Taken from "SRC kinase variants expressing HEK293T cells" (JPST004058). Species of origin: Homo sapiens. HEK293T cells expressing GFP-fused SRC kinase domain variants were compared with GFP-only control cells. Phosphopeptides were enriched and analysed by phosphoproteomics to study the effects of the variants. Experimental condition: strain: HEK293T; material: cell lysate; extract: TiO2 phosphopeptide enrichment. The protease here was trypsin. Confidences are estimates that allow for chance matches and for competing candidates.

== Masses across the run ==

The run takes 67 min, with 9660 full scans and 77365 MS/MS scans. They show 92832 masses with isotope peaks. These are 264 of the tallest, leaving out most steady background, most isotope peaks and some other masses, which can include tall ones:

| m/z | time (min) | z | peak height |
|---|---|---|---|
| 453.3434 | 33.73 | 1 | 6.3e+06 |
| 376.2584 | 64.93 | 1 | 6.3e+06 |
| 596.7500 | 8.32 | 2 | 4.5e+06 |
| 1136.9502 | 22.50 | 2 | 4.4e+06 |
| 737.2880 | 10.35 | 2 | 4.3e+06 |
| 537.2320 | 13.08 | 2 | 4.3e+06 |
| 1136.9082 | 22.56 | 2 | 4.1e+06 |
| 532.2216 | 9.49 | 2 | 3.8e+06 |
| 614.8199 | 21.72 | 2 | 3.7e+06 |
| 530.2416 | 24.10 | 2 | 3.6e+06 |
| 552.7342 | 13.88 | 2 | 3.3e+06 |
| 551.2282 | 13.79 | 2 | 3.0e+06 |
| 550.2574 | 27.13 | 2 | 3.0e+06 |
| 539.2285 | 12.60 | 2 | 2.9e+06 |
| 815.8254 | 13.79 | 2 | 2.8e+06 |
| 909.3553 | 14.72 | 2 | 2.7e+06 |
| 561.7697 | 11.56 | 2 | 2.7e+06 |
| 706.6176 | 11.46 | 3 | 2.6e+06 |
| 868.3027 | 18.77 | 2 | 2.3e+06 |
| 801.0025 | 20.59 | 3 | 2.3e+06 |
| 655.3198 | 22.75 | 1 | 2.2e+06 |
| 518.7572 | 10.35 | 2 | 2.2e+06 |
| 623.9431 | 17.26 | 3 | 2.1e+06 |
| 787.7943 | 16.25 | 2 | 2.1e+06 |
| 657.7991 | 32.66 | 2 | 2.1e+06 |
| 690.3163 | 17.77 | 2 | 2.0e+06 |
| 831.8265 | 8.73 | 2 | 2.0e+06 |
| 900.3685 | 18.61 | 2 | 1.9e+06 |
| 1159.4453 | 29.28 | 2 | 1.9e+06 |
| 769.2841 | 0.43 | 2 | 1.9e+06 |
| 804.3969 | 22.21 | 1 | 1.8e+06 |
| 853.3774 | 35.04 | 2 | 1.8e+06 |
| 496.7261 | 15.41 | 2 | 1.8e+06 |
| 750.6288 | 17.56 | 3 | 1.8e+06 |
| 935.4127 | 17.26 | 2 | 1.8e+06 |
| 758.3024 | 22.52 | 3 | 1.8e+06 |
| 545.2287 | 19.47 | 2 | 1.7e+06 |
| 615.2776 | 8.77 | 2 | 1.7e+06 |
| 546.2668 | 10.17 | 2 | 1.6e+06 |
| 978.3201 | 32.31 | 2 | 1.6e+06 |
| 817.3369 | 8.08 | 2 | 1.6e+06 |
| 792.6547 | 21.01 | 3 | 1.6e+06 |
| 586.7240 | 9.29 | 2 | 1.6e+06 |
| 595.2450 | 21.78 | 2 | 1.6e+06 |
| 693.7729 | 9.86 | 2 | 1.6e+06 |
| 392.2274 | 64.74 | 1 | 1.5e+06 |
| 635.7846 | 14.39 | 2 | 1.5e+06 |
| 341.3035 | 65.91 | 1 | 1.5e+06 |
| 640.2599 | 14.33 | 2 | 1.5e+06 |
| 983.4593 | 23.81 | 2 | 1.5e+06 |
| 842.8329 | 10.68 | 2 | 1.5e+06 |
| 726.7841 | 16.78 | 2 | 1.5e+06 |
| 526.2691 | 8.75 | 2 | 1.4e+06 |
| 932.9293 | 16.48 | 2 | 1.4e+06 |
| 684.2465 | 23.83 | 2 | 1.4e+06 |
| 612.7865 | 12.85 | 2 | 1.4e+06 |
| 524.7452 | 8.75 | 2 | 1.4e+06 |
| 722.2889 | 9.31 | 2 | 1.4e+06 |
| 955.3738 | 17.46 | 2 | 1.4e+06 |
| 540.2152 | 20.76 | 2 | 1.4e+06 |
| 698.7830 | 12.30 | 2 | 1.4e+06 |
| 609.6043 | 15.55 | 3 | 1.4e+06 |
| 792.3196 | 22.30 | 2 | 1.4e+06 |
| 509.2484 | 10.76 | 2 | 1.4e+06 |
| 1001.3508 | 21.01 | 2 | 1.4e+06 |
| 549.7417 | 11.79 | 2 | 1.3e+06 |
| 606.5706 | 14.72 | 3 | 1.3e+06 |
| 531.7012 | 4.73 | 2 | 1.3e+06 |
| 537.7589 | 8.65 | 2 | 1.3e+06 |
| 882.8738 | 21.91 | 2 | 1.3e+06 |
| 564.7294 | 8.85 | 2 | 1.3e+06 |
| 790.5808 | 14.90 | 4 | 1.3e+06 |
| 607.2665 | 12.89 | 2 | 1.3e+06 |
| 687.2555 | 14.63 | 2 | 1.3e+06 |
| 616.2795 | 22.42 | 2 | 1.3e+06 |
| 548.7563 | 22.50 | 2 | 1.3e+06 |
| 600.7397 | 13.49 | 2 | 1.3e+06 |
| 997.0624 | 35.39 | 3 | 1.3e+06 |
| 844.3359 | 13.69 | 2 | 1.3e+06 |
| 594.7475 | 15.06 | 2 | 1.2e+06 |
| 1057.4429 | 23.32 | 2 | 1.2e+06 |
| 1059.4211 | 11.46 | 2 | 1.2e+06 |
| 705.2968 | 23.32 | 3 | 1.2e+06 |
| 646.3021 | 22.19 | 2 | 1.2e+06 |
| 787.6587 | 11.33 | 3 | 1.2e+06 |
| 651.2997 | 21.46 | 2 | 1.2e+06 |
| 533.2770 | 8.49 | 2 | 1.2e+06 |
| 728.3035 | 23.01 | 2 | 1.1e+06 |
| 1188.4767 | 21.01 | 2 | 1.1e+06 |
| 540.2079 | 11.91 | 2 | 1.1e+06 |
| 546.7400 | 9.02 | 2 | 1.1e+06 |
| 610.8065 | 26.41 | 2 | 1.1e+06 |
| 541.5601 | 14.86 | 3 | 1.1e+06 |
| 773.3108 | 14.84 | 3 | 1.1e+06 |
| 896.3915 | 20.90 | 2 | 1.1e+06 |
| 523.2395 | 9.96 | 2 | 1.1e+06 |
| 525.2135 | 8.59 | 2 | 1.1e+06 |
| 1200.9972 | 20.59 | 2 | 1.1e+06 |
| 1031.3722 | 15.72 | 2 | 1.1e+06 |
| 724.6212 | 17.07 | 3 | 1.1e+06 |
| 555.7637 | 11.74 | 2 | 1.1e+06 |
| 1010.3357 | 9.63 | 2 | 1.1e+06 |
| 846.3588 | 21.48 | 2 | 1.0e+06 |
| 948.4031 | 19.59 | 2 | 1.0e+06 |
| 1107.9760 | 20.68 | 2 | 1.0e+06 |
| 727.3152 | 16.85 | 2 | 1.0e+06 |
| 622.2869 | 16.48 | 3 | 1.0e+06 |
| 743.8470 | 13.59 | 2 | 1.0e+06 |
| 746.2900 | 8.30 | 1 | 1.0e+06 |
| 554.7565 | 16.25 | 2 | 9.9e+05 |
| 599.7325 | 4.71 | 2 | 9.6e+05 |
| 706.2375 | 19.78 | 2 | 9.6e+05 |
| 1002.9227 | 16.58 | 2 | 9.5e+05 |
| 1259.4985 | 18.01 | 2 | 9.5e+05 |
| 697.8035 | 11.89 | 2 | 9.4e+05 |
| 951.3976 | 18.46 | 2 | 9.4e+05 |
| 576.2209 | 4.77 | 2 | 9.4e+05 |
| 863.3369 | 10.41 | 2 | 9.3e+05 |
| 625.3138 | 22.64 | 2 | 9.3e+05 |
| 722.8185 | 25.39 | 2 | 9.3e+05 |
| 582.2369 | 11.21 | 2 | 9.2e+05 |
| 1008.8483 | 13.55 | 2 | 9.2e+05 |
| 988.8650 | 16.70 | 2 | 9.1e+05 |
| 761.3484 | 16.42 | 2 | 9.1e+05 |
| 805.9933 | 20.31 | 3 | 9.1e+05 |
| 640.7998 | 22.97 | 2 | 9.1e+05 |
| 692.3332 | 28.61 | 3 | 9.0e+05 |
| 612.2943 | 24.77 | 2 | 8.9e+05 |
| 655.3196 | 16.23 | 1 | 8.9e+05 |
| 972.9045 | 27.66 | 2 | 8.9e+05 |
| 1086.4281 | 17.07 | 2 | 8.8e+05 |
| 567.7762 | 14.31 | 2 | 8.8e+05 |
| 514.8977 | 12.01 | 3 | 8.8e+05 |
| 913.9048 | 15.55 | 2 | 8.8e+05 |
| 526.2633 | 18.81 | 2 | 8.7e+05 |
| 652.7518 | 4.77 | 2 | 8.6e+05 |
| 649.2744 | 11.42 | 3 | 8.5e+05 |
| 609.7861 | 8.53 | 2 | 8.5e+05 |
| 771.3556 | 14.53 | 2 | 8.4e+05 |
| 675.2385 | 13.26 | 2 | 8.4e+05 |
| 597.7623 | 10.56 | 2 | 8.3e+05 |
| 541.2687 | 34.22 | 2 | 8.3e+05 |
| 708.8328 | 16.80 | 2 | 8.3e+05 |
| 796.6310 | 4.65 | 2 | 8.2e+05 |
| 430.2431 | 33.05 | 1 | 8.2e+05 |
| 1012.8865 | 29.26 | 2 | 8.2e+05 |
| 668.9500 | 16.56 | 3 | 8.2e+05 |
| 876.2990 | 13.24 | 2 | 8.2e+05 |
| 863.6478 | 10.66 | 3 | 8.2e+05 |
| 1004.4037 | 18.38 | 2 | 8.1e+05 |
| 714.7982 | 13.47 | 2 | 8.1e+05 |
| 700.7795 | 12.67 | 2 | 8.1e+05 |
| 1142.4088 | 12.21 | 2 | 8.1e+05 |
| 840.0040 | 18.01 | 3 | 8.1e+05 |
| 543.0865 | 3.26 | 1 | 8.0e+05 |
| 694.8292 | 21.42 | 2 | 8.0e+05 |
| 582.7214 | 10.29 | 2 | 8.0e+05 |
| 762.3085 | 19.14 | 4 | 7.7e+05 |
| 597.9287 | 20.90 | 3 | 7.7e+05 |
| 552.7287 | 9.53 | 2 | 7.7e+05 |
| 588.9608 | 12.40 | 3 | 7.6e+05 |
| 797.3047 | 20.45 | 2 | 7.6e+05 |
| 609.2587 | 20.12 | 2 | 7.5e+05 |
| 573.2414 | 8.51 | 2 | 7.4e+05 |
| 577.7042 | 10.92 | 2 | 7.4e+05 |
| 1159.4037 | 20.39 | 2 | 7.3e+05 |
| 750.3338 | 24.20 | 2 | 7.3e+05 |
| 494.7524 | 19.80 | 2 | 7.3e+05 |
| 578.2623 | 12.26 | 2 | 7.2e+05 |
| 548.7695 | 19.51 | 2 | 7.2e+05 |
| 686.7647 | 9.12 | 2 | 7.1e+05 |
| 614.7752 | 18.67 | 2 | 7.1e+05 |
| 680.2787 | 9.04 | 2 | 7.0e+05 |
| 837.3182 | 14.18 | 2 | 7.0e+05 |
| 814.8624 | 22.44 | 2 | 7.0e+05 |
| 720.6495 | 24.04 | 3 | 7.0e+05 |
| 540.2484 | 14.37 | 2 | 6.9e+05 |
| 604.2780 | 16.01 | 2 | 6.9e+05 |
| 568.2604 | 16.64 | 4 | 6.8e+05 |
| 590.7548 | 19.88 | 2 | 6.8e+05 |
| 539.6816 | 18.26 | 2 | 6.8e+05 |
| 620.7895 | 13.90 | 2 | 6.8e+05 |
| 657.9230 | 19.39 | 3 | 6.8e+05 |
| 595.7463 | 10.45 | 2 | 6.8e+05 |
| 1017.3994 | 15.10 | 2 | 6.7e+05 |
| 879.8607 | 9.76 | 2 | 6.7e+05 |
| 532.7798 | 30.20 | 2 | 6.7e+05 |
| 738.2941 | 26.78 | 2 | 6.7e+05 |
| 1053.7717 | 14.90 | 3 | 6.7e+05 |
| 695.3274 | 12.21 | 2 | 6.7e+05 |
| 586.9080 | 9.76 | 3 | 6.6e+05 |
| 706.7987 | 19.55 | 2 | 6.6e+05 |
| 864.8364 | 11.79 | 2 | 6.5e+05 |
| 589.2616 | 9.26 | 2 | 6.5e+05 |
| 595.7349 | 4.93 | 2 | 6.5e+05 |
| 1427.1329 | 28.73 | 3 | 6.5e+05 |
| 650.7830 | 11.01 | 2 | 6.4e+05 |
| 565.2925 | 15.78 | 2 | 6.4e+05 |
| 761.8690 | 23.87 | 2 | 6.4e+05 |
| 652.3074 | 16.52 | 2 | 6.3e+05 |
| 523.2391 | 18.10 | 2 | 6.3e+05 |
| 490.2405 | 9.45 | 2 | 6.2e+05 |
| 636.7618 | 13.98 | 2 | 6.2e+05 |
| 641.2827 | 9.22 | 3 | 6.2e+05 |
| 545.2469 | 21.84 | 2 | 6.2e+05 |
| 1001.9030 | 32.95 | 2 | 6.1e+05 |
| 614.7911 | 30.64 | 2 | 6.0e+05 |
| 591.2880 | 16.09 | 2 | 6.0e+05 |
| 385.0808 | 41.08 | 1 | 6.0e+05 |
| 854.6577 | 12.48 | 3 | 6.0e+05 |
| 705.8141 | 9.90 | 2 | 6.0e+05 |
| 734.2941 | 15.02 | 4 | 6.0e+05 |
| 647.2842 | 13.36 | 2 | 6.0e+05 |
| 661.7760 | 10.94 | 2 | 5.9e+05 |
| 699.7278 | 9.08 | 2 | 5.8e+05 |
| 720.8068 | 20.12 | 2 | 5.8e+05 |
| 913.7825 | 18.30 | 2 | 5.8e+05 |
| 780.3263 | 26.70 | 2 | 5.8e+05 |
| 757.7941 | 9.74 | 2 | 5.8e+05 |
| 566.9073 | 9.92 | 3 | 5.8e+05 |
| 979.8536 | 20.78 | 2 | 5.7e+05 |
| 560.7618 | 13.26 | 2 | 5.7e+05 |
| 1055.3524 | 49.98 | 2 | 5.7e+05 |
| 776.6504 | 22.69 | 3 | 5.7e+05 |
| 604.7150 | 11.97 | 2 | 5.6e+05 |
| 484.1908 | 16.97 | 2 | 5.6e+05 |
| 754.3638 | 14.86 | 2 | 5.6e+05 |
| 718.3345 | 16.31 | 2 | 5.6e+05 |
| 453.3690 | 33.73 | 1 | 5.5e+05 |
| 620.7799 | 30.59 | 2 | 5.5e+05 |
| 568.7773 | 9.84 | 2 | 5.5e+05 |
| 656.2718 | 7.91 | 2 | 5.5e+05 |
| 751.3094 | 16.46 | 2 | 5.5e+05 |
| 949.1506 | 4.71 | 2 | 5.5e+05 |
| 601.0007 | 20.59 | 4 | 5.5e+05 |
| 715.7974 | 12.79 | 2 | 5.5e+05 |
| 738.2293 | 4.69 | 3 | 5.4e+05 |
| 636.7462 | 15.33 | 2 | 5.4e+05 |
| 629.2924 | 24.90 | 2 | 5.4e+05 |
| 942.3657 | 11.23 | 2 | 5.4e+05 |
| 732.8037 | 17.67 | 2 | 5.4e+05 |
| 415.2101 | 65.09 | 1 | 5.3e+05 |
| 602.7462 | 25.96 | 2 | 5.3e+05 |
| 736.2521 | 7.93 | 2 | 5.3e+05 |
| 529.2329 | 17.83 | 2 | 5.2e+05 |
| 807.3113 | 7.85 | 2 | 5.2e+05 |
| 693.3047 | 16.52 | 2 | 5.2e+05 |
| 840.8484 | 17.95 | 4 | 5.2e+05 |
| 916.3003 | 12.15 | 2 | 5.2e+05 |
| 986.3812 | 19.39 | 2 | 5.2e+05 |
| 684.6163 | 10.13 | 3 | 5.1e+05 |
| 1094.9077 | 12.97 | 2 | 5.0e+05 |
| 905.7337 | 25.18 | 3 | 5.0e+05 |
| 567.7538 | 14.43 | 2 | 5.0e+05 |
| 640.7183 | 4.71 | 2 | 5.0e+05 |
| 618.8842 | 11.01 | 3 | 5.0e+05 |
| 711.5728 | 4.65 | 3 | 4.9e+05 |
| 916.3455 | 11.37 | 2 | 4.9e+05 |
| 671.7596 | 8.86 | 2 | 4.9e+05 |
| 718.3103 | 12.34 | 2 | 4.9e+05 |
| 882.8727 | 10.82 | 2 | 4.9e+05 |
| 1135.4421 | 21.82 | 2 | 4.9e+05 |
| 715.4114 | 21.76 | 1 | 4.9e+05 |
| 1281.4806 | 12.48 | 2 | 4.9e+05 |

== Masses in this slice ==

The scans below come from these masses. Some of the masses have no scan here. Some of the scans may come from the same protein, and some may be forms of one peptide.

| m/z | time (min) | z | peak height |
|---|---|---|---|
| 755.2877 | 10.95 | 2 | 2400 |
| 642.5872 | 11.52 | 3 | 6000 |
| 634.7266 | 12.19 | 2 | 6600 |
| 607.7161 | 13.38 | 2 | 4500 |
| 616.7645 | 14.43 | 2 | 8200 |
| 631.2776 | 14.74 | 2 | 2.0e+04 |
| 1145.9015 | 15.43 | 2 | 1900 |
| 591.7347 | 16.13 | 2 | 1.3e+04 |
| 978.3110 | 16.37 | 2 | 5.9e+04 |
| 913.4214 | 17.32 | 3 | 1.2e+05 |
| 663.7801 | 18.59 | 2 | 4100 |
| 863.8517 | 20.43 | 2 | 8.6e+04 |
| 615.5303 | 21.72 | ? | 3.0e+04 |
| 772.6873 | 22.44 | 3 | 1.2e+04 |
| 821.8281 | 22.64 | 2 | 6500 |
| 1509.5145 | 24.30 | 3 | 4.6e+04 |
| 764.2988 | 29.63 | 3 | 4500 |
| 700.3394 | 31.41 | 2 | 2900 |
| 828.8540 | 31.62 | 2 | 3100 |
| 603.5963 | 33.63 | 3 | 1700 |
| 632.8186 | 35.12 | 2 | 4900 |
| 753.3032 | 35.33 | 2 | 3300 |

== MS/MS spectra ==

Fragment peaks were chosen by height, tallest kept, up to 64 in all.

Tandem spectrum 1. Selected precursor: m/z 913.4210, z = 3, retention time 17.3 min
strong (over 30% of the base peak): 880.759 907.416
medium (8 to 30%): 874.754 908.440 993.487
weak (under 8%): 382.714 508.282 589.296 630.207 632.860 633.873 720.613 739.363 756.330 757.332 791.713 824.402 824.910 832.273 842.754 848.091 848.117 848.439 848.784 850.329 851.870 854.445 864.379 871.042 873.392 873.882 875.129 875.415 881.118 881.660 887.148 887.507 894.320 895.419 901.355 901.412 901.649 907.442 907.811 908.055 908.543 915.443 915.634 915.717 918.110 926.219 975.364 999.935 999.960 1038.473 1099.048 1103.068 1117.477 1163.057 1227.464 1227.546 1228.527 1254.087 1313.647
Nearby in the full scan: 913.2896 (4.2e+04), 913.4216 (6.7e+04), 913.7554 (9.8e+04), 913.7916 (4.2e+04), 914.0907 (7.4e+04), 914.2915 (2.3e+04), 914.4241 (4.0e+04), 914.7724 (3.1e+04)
Proposed sequence: ERPVQSLKTS[Phospho]RDTS[Phospho]PSSGSAVSSSK (35%); or ERPVQSLKT[Phospho]SRDTS[Phospho]PSSGSAVSSSK (5%); or ERPVQSLKTS[Phospho]RDT[Phospho]SPSSGSAVSSSK (5%); or ERPVQS[Phospho]LKTSRDTS[Phospho]PSSGSAVSSSK (5%)
The doubt is over which residue is modified.
Peak identities, taking the likeliest candidate:
| m/z | ion |
|---|---|
| 993.49 | y11 |
| 850.33 | y16 2+ |
| 739.36 | b12 2+ |
| 873.39 | b14 2+ +TS[Phospho] |
| 851.87 | y17-H3PO4 2+ |
| 632.86 | b11-H3PO4 2+ |
| 824.40 | b14-H3PO4 2+ |
| 864.38 | b14-H2O 2+ |
| 999.94 | b17-H2O 2+ |
| 880.76 | precursor-H3PO4 3+ |
| 907.42 | precursor-H2O 3+ |
| 824.91 | b14-H3PO4 2+ isotope |

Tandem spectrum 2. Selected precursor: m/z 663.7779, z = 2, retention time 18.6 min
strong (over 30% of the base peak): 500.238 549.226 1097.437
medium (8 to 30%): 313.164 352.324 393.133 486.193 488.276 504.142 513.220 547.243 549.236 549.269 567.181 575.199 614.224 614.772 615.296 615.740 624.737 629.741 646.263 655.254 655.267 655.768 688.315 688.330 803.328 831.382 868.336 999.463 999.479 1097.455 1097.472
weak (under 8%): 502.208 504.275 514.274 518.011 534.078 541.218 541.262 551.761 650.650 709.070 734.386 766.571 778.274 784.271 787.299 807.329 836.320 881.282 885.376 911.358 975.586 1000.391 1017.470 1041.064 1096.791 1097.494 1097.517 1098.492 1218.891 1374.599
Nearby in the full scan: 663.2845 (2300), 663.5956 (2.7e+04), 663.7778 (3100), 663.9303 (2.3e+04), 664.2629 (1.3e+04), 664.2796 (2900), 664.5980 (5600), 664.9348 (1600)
Proposed sequence: TQPDVMS[Phospho]QNAR (99%)
Peak identities:
| m/z | ion |
|---|---|
| 655.25 | y5 |
| 1000.39 | y8 +DVM |
| 1097.44 | y9 +P |
| 549.23 | y9 2+ |
| 541.26 | b5 |
| 688.32 | y6-H3PO4 |
| 868.34 | y7-NH3 |
| 999.46 | y9-H3PO4 |
| 500.24 | y9-H3PO4 2+ |
| 655.27 | precursor-NH3 2+ |
| 655.77 | precursor-NH3 2+ isotope |

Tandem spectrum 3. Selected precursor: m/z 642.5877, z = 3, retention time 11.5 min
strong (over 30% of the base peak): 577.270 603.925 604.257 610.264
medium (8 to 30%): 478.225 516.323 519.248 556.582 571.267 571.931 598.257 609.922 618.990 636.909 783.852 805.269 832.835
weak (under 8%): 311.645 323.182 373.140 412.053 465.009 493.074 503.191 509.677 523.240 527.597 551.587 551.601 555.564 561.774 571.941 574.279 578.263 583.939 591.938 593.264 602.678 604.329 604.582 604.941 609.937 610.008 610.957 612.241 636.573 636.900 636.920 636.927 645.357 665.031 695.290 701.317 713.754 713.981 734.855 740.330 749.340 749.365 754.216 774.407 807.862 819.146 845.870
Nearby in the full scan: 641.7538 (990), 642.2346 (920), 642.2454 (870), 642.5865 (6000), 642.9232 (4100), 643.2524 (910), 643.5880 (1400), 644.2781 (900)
Proposed sequence: C[Carbamidomethyl]TS[Phospho]PRSS[Phospho]DTEENVKR (25%); or C[Carbamidomethyl]TSPRS[Phospho]S[Phospho]DTEENVKR (20%); or C[Carbamidomethyl]TS[Phospho]PRS[Phospho]SDTEENVKR (15%); or C[Carbamidomethyl]TS[Phospho]PRSSDT[Phospho]EENVKR (10%)
The doubt is over which residue is modified.
Peak identities, taking the likeliest candidate:
| m/z | ion |
|---|---|
| 516.32 | y4 |
| 645.36 | y5 +E |
| 323.18 | y5 2+ |
| 774.41 | y6 +E |
| 749.34 | y12 2+ |
| 832.84 | y13 2+ +S[Phospho] |
| 740.33 | y12-H2O 2+ |
| 783.85 | y13-H3PO4 2+ |
| 713.75 | b12-H3PO4 2+ |
| 754.22 | b12-NH3 2+ |
| 609.92 | precursor-H3PO4 3+ |
| 636.57 | precursor-H2O 3+ |
| 636.91 | precursor-NH3 3+ |

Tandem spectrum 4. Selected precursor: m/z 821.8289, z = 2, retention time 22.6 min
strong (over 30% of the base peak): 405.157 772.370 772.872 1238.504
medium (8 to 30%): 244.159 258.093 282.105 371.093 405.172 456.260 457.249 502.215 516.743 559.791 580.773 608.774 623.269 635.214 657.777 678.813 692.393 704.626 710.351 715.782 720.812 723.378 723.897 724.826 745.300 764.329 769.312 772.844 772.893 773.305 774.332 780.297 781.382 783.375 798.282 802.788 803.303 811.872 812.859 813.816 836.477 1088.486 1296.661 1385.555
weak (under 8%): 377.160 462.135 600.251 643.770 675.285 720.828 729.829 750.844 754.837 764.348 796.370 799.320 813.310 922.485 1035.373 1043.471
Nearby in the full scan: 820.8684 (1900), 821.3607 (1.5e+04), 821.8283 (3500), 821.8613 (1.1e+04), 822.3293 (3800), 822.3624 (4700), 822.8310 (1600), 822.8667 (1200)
Proposed sequence: PC[Carbamidomethyl]FPENESS[Phospho]PSSPK (30%); or PC[Carbamidomethyl]FPENESSPSS[Phospho]PK (20%); or PC[Carbamidomethyl]FPENES[Phospho]SPSSPK (15%); or PC[Carbamidomethyl]FPENESSPS[Phospho]SPK (5%)
The doubt is over which residue is modified.
Peak identities, taking the likeliest candidate:
| m/z | ion |
|---|---|
| 769.31 | y7 |
| 1238.50 | y11 |
| 1385.56 | y12 +F |
| 773.31 | y13 2+ +C[Carbamidomethyl] |
| 258.09 | b2 +PC[Carbamidomethyl] |
| 405.16 | b3 +F |
| 502.22 | b4 +P |
| 745.30 | b6 +EN |
| 1043.47 | y10-H3PO4 |
| 377.16 | a3 |
| 772.84 | precursor-H3PO4 2+ |
| 813.31 | precursor-NH3 2+ |

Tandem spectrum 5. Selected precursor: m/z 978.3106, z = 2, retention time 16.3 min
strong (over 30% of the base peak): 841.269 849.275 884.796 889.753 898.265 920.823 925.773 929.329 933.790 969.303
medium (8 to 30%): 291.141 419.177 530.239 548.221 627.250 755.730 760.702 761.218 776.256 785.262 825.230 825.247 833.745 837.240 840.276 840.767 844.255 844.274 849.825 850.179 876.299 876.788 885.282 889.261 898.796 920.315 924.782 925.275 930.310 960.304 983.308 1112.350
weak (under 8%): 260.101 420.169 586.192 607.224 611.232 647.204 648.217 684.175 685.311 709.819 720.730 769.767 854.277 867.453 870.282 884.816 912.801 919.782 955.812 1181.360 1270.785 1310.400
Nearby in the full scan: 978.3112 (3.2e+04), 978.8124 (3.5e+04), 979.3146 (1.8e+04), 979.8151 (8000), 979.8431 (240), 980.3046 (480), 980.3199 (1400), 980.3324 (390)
Proposed sequence: QY[Phospho]HESEEES[Phospho]EEEEAA (90%); or QYHES[Phospho]EEES[Phospho]EEEEAA (10%)
The doubt is over which residue is modified.
Peak identities, taking the likeliest candidate:
| m/z | ion |
|---|---|
| 419.18 | y4 |
| 548.22 | y5 +E |
| 844.26 | y7 +S[Phospho]E |
| 854.28 | b6 |
| 983.31 | b7 +E |
| 1112.35 | b8 +E |
| 833.75 | b12 2+ |
| 898.27 | b13 2+ +E |
| 933.79 | b14 2+ +A |
| 837.24 | b6-NH3 |
| 1181.36 | b9-H3PO4 |
| 1310.40 | b10-H3PO4 |
| 760.70 | b11-NH3 2+ |
| 825.23 | b12-NH3 2+ |
| 849.28 | b13-H3PO4 2+ |
| 889.26 | b13-H2O 2+ |
| 889.75 | b13-NH3 2+ |
| 884.80 | b14-H3PO4 2+ |
| 924.78 | b14-H2O 2+ |
| 925.28 | b14-NH3 2+ |
| 929.33 | precursor-H3PO4 2+ |
| 969.30 | precursor-H2O 2+ |
| 925.77 | b14-NH3 2+ isotope |

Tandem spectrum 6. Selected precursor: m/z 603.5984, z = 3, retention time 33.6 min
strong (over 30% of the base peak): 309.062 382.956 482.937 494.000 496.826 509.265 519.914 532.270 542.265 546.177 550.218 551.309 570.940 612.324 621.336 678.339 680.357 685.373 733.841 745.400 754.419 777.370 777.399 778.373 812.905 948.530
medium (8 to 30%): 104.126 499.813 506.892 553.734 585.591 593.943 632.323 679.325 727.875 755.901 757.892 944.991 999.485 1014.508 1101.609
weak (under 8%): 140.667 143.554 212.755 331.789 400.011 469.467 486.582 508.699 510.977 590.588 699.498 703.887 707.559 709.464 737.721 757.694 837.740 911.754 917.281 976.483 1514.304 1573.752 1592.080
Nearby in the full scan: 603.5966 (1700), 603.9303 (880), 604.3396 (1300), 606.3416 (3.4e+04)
Proposed sequence: S[Phospho]AS[Phospho]QSSLDKLDQELK (35%); or S[Phospho]ASQS[Phospho]SLDKLDQELK (10%); or SAS[Phospho]QS[Phospho]SLDKLDQELK (5%)
The doubt is over which residue is modified.
Peak identities, taking the likeliest candidate:
| m/z | ion |
|---|---|
| 632.32 | y5 |
| 745.40 | y6 +L |
| 1101.61 | y9 +LDK |
| 551.31 | y9 2+ |
| 777.37 | y13-NH3 2+ |
| 570.94 | precursor-H3PO4 3+ |

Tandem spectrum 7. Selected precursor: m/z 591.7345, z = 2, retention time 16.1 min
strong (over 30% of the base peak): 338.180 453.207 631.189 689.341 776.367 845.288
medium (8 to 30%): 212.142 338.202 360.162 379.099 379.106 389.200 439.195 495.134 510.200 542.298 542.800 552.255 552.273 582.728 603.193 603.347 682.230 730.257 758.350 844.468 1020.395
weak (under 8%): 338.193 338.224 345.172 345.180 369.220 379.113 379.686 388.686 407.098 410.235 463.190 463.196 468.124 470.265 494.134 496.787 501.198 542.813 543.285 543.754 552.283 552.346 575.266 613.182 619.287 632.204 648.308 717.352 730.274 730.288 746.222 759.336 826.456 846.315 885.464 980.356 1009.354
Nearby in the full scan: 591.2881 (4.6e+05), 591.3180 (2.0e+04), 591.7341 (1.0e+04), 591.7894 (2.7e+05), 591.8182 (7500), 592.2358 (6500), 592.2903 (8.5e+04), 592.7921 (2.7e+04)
Proposed sequence: Y[Phospho]YSHVDYR (65%); or YY[Phospho]SHVDYR (30%)
The doubt is over which residue is modified.
Peak identities, taking the likeliest candidate:
| m/z | ion |
|---|---|
| 338.18 | y2 +YR |
| 453.21 | y3 +D |
| 552.27 | y4 +V |
| 689.34 | y5 +H |
| 345.17 | y5 2+ |
| 776.37 | y6 +S |
| 388.69 | y6 2+ |
| 407.10 | b2 +Y[Phospho]Y |
| 494.13 | b3 +S |
| 631.19 | b4 +H |
| 730.26 | b5 +V |
| 845.29 | b6 +D |
| 758.35 | y6-H2O |
| 759.34 | y6-NH3 |
| 379.69 | y6-H2O 2+ |
| 613.18 | b4-H2O |
| 379.11 | a2 |
| 603.19 | a4 |
| 582.73 | precursor-H2O 2+ |
| 439.20 | int(SHVD) |

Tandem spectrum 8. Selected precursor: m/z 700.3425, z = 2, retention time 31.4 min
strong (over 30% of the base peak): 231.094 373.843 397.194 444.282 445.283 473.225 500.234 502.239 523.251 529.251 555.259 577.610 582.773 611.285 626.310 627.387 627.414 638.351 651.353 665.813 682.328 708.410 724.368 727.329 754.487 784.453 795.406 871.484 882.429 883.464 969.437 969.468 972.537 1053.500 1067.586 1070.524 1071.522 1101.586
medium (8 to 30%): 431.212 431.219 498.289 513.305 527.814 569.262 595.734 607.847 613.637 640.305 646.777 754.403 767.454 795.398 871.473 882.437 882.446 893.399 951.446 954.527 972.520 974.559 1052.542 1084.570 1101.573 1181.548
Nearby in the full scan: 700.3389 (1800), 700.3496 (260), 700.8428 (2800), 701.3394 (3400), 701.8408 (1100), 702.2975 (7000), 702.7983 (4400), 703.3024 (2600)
Proposed sequence: SLETSSALS[Phospho]PSLK (95%)
Peak identities:
| m/z | ion |
|---|---|
| 444.28 | y4 |
| 611.29 | y5 +S[Phospho] |
| 724.37 | y6 +L |
| 795.40 | y7 +A |
| 882.44 | y8 +S |
| 969.47 | y9 +S |
| 1070.52 | y10 +T |
| 431.21 | b4 |
| 513.31 | y5-H3PO4 |
| 784.45 | y8-H3PO4 |
| 871.48 | y9-H3PO4 |
| 951.45 | y9-H2O |
| 972.54 | y10-H3PO4 |
| 1053.50 | y10-NH3 |
| 1101.57 | y11-H3PO4 |
| 1181.55 | y11-H2O |
| 607.85 | y12-H3PO4 2+ |
| 500.23 | b5-H2O |
| 651.35 | precursor-H3PO4 2+ |
| 1071.52 | y10 isotope |

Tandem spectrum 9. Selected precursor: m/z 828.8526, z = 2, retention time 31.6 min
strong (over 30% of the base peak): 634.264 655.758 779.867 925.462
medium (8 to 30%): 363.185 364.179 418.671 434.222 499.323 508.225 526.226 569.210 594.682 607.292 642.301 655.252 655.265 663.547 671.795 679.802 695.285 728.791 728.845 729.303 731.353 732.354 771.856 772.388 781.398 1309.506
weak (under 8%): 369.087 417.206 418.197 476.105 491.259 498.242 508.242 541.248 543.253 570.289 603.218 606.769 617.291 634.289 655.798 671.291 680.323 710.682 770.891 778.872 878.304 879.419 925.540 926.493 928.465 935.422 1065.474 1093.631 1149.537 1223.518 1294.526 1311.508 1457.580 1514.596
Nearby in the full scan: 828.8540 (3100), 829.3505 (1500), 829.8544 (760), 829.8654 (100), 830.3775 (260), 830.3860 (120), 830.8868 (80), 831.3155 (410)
Proposed sequence: SLFC[Carbamidomethyl]GS[Phospho]PPPEAASEK (99%)
Peak identities:
| m/z | ion |
|---|---|
| 363.19 | y3 +SEK |
| 434.22 | y4 +A |
| 731.35 | y7 +PEA |
| 925.46 | y9 +PP |
| 1309.51 | y12 +C[Carbamidomethyl]GS[Phospho] |
| 655.25 | y12 2+ |
| 728.79 | y13 2+ +F |
| 508.23 | b4 |
| 679.80 | y13-H3PO4 2+ |
| 634.26 | b6-H3PO4 |
| 779.87 | precursor-H3PO4 2+ |

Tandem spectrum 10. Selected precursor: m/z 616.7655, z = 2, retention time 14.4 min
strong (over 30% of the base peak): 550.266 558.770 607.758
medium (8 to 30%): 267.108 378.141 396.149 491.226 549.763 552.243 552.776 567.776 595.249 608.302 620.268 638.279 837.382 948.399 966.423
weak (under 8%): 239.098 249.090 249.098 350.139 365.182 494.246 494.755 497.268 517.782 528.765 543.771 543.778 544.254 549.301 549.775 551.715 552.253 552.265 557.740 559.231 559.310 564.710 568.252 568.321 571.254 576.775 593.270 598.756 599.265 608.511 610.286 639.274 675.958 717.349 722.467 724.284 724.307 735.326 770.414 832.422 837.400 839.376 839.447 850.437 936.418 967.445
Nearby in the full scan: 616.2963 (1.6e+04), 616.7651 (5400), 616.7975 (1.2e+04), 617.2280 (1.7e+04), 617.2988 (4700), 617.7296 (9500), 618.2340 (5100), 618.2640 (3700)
Proposed sequence: EHELEPSS[Phospho]PK (65%); or EHELEPS[Phospho]SPK (35%)
The doubt is over which residue is modified.
Peak identities, taking the likeliest candidate:
| m/z | ion |
|---|---|
| 595.25 | y5 |
| 724.28 | y6 +E |
| 837.38 | y7 +L |
| 966.42 | y8 +E |
| 552.24 | y9 2+ +H |
| 267.11 | b2 +EH |
| 396.15 | b3 +E |
| 638.28 | b5 +LE |
| 735.33 | b6 +P |
| 497.27 | y5-H3PO4 |
| 948.40 | y8-H2O |
| 249.10 | b2-H2O |
| 378.14 | b3-H2O |
| 491.23 | b4-H2O |
| 620.27 | b5-H2O |
| 610.29 | a5 |
| 567.78 | precursor-H3PO4 2+ |
| 607.76 | precursor-H2O 2+ |

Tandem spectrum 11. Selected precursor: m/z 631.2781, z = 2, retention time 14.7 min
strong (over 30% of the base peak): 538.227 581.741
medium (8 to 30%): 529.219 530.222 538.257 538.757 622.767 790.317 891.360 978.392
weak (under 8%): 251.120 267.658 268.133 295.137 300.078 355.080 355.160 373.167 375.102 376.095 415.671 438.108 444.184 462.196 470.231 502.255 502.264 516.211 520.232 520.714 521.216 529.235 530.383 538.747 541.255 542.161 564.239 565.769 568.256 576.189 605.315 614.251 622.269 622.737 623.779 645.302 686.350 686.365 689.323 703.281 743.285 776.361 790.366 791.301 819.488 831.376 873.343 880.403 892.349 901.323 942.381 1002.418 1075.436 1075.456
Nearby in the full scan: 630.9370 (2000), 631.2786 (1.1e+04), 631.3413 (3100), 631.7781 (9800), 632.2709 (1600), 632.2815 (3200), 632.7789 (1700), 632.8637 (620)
Proposed sequence: VSPSTSY[Phospho]TPSR (98%)
Peak identities:
| m/z | ion |
|---|---|
| 703.28 | y5 |
| 790.32 | y6 +S |
| 891.36 | y7 +T |
| 978.39 | y8 +S |
| 1075.44 | y9 +P |
| 538.23 | y9 2+ |
| 581.74 | y10 2+ +S |
| 873.34 | y7-H2O |
| 529.22 | y9-H2O 2+ |
| 541.26 | b6-H2O |
| 622.27 | precursor-H2O 2+ |
| 622.77 | precursor-NH3 2+ |

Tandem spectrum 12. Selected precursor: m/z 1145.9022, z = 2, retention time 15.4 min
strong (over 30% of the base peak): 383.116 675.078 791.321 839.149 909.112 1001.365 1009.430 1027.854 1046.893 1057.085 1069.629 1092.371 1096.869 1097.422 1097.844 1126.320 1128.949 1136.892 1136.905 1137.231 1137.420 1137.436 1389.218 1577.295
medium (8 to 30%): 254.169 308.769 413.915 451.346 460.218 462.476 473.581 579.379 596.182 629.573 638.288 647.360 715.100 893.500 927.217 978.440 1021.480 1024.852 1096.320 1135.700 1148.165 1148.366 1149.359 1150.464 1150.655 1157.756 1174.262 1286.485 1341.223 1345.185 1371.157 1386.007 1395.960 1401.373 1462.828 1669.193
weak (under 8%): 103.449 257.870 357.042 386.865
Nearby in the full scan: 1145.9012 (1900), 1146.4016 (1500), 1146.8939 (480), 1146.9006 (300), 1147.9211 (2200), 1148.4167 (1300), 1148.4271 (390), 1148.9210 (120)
Proposed sequence: unknown

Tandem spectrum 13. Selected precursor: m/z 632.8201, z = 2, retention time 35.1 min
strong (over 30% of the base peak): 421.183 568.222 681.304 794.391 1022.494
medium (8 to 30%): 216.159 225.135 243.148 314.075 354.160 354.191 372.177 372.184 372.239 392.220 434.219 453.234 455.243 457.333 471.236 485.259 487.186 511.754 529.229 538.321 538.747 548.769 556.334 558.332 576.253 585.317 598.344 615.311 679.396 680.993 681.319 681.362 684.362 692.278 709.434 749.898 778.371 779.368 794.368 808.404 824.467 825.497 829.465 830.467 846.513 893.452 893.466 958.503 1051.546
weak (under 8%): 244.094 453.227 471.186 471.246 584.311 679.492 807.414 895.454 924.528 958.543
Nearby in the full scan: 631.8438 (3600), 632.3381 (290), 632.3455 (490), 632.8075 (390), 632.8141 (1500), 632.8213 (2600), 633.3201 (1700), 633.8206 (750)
Proposed sequence: ELEVLLM[Oxidation]C[Carbamidomethyl]NK (99%)
Peak identities:
| m/z | ion |
|---|---|
| 421.18 | y3 +C[Carbamidomethyl]NK |
| 568.22 | y4 +M[Oxidation] |
| 681.30 | y5 +L |
| 794.39 | y6 +L |
| 893.45 | y7 +V |
| 1022.49 | y8 +E |
| 511.75 | y8 2+ |
| 372.18 | b3 +ELE |
| 471.25 | b4 +V |
| 829.47 | y7-CH4SO |
| 958.50 | y8-CH4SO |
| 453.23 | b4-H2O |
| 679.40 | b6-H2O |

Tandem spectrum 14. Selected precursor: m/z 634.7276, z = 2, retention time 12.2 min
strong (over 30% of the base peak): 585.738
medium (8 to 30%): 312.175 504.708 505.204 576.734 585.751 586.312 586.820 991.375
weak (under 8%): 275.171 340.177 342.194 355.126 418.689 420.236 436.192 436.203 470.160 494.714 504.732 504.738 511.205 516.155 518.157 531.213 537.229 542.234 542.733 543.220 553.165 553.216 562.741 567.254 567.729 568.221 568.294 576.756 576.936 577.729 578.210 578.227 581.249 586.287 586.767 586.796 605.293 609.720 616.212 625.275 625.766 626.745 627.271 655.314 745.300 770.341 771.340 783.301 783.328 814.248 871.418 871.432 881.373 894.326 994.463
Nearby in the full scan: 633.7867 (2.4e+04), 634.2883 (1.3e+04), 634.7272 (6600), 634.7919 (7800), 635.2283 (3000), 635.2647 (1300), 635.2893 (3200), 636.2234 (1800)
Proposed sequence: DS[Phospho]DTDDIDHR (40%)
Peak identities:
| m/z | ion |
|---|---|
| 312.18 | y2 +HR |
| 655.31 | y5 +DID |
| 770.34 | y6 +D |
| 436.20 | y7 2+ +T |
| 516.16 | b5-H3PO4 |
| 585.74 | precursor-H3PO4 2+ |

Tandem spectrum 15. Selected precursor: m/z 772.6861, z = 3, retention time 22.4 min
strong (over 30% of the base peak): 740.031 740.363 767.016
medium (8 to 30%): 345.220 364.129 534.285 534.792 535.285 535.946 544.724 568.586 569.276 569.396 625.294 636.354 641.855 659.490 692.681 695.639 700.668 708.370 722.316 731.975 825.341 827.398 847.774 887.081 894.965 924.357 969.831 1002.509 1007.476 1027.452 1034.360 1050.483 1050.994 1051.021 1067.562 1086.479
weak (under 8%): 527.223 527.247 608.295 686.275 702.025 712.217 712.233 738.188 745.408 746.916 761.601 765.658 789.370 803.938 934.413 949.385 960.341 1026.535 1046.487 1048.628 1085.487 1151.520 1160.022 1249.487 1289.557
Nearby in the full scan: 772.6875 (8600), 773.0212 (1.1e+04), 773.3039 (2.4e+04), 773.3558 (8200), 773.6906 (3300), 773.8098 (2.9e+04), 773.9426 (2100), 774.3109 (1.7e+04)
Proposed sequence: SESGS[Phospho]PSAGGHSKPPHS[Phospho]PLVLK (60%); or S[Phospho]ESGSPSAGGHSKPPHS[Phospho]PLVLK (15%); or SES[Phospho]GSPSAGGHSKPPHS[Phospho]PLVLK (15%)
The doubt is over which residue is modified.
Peak identities, taking the likeliest candidate:
| m/z | ion |
|---|---|
| 569.40 | y5 |
| 1067.56 | y9 |
| 534.29 | y9 2+ |
| 641.86 | y11 2+ +SK |
| 894.97 | y17 2+ |
| 1050.48 | y20 2+ +SGS[Phospho] |
| 712.22 | b7 |
| 1034.36 | b11 |
| 1249.49 | b13 +SK |
| 1085.49 | b21 2+ |
| 1151.52 | b13-H3PO4 |
| 825.34 | b17-H3PO4 2+ |
| 740.03 | precursor-H3PO4 3+ |
| 767.02 | precursor-NH3 3+ |
| 740.36 | precursor-H3PO4 3+ isotope |
| 1050.99 | y20 2+ isotope |

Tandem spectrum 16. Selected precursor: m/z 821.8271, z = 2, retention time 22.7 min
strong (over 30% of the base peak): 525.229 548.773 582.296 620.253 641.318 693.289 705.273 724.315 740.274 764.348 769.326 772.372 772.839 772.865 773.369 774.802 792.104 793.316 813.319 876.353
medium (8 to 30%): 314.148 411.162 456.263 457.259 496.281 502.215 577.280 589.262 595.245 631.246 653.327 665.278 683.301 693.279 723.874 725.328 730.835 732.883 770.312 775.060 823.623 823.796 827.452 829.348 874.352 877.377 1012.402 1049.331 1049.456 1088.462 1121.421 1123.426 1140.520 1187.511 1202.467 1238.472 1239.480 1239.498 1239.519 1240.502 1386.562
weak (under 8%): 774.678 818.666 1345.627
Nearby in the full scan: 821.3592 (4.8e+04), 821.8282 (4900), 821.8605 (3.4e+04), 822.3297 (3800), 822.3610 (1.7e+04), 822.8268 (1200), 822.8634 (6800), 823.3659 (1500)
Proposed sequence: PC[Carbamidomethyl]FPENESSPSS[Phospho]PK (60%); or PC[Carbamidomethyl]FPENESS[Phospho]PSSPK (20%); or PC[Carbamidomethyl]FPENESSPS[Phospho]SPK (10%); or PC[Carbamidomethyl]FPENES[Phospho]SPSSPK (5%)
The doubt is over which residue is modified.
Peak identities, taking the likeliest candidate:
| m/z | ion |
|---|---|
| 411.16 | y3 +S[Phospho]PK |
| 595.25 | y5 +PS |
| 769.33 | y7 +SS |
| 1012.40 | y9 +NE |
| 1238.47 | y11 +PE |
| 693.29 | y12 2+ +F |
| 502.22 | b4 |
| 631.25 | b5 +E |
| 874.35 | b7 +NE |
| 1123.43 | y10-H2O |
| 1140.52 | y11-H3PO4 |
| 724.32 | y13-H3PO4 2+ |
| 772.84 | precursor-H3PO4 2+ |
| 813.32 | precursor-NH3 2+ |

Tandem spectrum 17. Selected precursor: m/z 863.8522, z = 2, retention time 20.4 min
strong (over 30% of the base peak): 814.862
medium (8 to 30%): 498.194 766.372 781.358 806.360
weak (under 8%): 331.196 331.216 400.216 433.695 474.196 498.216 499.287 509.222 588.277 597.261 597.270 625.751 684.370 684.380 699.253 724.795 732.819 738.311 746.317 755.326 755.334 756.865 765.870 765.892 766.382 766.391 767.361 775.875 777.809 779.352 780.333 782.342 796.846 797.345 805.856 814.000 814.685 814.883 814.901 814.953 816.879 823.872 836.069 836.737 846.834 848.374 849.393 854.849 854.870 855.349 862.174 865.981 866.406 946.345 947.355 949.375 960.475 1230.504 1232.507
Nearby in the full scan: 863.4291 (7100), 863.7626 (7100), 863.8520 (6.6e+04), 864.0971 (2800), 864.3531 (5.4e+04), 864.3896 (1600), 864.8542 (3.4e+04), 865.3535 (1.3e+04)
Proposed sequence: FMEQSRS[Phospho]PSVS[Phospho]PSK (80%); or FMEQSRS[Phospho]PSVSPS[Phospho]K (5%)
The doubt is over which residue is modified.
Peak identities, taking the likeliest candidate:
| m/z | ion |
|---|---|
| 331.20 | y3 +PSK |
| 498.19 | y4 +S[Phospho] |
| 597.26 | y5 +V |
| 781.36 | y7 +PS |
| 724.80 | y12 2+ |
| 779.35 | b6 |
| 946.35 | b7 +S[Phospho] |
| 400.22 | y4-H3PO4 |
| 499.29 | y5-H3PO4 |
| 848.37 | b7-H3PO4 |
| 814.86 | precursor-H3PO4 2+ |
| 854.85 | precursor-H2O 2+ |
| 855.35 | precursor-H2O 2+ isotope |

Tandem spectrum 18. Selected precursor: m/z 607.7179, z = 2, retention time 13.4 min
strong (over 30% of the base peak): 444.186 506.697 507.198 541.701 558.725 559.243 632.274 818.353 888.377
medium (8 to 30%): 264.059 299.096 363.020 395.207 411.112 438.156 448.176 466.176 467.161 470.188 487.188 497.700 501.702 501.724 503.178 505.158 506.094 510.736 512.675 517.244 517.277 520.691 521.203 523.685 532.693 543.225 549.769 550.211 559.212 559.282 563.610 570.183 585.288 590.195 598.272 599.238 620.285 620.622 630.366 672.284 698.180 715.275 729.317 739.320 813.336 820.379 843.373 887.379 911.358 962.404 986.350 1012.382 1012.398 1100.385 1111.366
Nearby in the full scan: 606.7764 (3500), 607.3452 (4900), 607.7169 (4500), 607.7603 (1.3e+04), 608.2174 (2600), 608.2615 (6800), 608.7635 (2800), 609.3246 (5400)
Proposed sequence: NDS[Phospho]WDNNNR (99%)
Peak identities:
| m/z | ion |
|---|---|
| 517.24 | y4 |
| 632.27 | y5 +D |
| 818.35 | y6 +W |
| 1100.39 | y8 +DS[Phospho] |
| 698.18 | b5 |
| 887.38 | y7-H3PO4 |
| 444.19 | y7-H3PO4 2+ |
| 501.70 | y8-H3PO4 2+ |
| 299.10 | b3-H3PO4 |
| 558.73 | precursor-H3PO4 2+ |

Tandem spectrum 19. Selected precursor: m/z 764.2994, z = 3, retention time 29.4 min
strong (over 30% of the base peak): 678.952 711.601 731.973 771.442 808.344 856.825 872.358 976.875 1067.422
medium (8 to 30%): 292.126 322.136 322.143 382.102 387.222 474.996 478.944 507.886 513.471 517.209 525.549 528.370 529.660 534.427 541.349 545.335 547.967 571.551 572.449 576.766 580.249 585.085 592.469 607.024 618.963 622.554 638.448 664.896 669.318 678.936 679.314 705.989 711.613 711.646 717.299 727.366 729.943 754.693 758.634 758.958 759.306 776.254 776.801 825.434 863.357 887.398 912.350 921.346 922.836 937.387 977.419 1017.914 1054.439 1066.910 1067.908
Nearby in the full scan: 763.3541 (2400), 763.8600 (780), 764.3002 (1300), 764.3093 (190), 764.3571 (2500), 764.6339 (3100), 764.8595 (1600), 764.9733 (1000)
Proposed sequence: SAYQEY[Phospho]DSDS[Phospho]DVPEELKR (60%); or SAYQEYDS[Phospho]DS[Phospho]DVPEELKR (20%); or SAYQEY[Phospho]DS[Phospho]DSDVPEELKR (10%)
The doubt is over which residue is modified.
Peak identities, taking the likeliest candidate:
| m/z | ion |
|---|---|
| 545.34 | y4 |
| 771.44 | y6 +PE |
| 576.77 | y9 2+ +S[Phospho]DV |
| 856.83 | y13 2+ |
| 921.35 | y14 2+ +E |
| 1066.91 | y16 2+ +YQ |
| 322.14 | b3 +SAY |
| 872.36 | y14-H3PO4 2+ |
| 912.35 | y14-H2O 2+ |
| 976.88 | y15-NH3 2+ |
| 1017.91 | y16-H3PO4 2+ |
| 758.63 | precursor-NH3 3+ |
| 382.10 | int(S[Phospho]DV) |

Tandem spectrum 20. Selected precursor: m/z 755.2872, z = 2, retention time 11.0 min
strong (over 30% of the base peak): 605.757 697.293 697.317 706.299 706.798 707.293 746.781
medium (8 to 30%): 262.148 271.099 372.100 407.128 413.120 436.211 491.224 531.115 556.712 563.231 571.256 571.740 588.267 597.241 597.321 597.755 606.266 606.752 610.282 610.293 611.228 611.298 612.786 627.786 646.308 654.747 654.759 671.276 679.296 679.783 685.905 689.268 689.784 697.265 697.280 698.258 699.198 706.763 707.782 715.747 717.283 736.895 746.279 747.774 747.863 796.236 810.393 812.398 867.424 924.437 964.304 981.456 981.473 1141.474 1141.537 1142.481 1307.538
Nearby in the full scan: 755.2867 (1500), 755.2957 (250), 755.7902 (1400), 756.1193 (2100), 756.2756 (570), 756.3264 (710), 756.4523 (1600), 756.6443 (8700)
Proposed sequence: NSS[Phospho]C[Carbamidomethyl]GGGISSSSSSR (95%); or NS[Phospho]SC[Carbamidomethyl]GGGISSSSSSR (5%)
The doubt is over which residue is modified.
Peak identities, taking the likeliest candidate:
| m/z | ion |
|---|---|
| 262.15 | y2 +SR |
| 436.21 | y4 +SS |
| 610.28 | y6 +SS |
| 697.32 | y7 +S |
| 810.39 | y8 +I |
| 867.42 | y9 +G |
| 924.44 | y10 +G |
| 981.46 | y11 +G |
| 491.22 | y11 2+ |
| 1141.47 | y12 +C[Carbamidomethyl] |
| 571.26 | y12 2+ |
| 654.75 | y13 2+ +S[Phospho] |
| 698.26 | y14 2+ +S |
| 679.30 | y7-H2O |
| 605.76 | y13-H3PO4 2+ |
| 689.27 | y14-H2O 2+ |
| 271.10 | b3-H3PO4 |
| 796.24 | b8-NH3 |
| 706.30 | precursor-H3PO4 2+ |
| 746.28 | precursor-H2O 2+ |
| 746.78 | precursor-NH3 2+ |
| 1142.48 | y12 isotope |

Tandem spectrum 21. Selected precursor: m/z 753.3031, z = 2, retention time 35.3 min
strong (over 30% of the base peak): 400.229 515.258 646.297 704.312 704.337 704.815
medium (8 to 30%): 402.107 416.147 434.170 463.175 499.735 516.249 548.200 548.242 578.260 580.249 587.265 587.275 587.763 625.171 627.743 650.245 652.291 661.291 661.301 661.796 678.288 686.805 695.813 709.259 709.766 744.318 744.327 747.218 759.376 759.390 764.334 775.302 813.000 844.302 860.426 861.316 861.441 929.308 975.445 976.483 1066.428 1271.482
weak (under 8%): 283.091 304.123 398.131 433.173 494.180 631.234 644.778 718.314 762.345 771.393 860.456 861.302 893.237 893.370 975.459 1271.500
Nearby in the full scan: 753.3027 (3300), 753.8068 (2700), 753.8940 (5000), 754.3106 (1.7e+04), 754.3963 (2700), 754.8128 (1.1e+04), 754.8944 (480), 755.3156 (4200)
Proposed sequence: SFS[Phospho]EDTLMDGPAR (95%)
Peak identities:
| m/z | ion |
|---|---|
| 400.23 | y4 |
| 515.26 | y5 +D |
| 646.30 | y6 +M |
| 759.38 | y7 +L |
| 860.43 | y8 +T |
| 975.46 | y9 +D |
| 1271.50 | y11 +S[Phospho]E |
| 402.11 | b3 +SFS[Phospho] |
| 747.22 | b6 +EDT |
| 587.27 | y11-H3PO4 2+ |
| 627.74 | y11-NH3 2+ |
| 304.12 | b3-H3PO4 |
| 433.17 | b4-H3PO4 |
| 548.20 | b5-H3PO4 |
| 893.37 | b8-H3PO4 |
| 704.31 | precursor-H3PO4 2+ |
| 704.82 | precursor-H3PO4 2+ isotope |

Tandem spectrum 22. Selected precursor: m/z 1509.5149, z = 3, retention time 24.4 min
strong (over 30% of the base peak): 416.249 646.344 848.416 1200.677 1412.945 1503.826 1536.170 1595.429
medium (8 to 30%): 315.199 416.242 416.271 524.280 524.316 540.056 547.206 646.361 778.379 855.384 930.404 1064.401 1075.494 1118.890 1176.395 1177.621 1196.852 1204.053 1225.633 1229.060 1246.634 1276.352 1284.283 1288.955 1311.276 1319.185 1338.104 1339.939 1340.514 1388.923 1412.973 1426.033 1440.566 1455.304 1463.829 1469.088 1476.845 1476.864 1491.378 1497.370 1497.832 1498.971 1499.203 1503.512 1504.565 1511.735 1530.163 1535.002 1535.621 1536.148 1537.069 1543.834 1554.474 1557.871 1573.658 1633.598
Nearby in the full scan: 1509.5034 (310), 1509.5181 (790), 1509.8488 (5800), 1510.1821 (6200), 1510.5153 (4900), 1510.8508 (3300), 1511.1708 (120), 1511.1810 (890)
Proposed sequence: none found

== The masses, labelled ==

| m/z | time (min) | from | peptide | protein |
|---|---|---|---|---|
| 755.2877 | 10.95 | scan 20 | NSS[Phospho]C[Carbamidomethyl]GGGISSSSSSR (site uncertain) | OSBPL11 |
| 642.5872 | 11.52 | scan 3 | C[Carbamidomethyl]TS[Phospho]PRSS[Phospho]DTEENVKR (only a guess) | MYC, if the peptide is right |
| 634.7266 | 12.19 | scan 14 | DS[Phospho]DTDDIDHR (only a guess) | GPN1, if the peptide is right |
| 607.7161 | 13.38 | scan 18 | NDS[Phospho]WDNNNR | TNRC6B |
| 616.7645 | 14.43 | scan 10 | EHELEPSS[Phospho]PK (site uncertain) | PHF6 |
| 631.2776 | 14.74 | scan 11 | VSPSTSY[Phospho]TPSR | MCMBP |
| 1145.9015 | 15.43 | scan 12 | unlabelled | - |
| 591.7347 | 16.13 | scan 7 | Y[Phospho]YSHVDYR (site uncertain) | PPHLN1 |
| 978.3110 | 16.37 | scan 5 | QY[Phospho]HESEEES[Phospho]EEEEAA (site uncertain) | EIF1AD |
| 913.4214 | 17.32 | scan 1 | ERPVQSLKTS[Phospho]RDTS[Phospho]PSSGSAVSSSK (only a guess) | PPHLN1, if the peptide is right |
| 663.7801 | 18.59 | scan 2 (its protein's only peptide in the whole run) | TQPDVMS[Phospho]QNAR | SMG1 (rests on one peptide) |
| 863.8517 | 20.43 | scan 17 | FMEQSRS[Phospho]PSVS[Phospho]PSK (site uncertain) | VPS50 |
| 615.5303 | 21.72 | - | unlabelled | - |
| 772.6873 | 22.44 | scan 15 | SESGS[Phospho]PSAGGHSKPPHS[Phospho]PLVLK (site uncertain) | MYC |
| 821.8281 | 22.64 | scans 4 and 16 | PC[Carbamidomethyl]FPENESSPSS[Phospho]PK (site uncertain) | ARHGAP12 |
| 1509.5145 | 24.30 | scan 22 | unlabelled | - |
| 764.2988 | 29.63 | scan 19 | SAYQEY[Phospho]DSDS[Phospho]DVPEELKR (site uncertain) | VPS50 |
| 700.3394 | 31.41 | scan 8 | SLETSSALS[Phospho]PSLK | SETX |
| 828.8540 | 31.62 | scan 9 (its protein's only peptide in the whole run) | SLFC[Carbamidomethyl]GS[Phospho]PPPEAASEK | CLCN2 (rests on one peptide) |
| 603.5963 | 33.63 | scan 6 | S[Phospho]AS[Phospho]QSSLDKLDQELK (only a guess) | SPAG9, if the peptide is right |
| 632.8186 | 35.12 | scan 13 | ELEVLLM[Oxidation]C[Carbamidomethyl]NK | RPL32 |
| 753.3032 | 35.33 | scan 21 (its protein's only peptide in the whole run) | SFS[Phospho]EDTLMDGPAR | SH2D3A (rests on one peptide) |

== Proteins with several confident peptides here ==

- Scans 17 and 19: 2 peptides of Syndetin (VPS50, Q96JG6). These scans cover residues 488-501 and 552-569 of its 964 residues.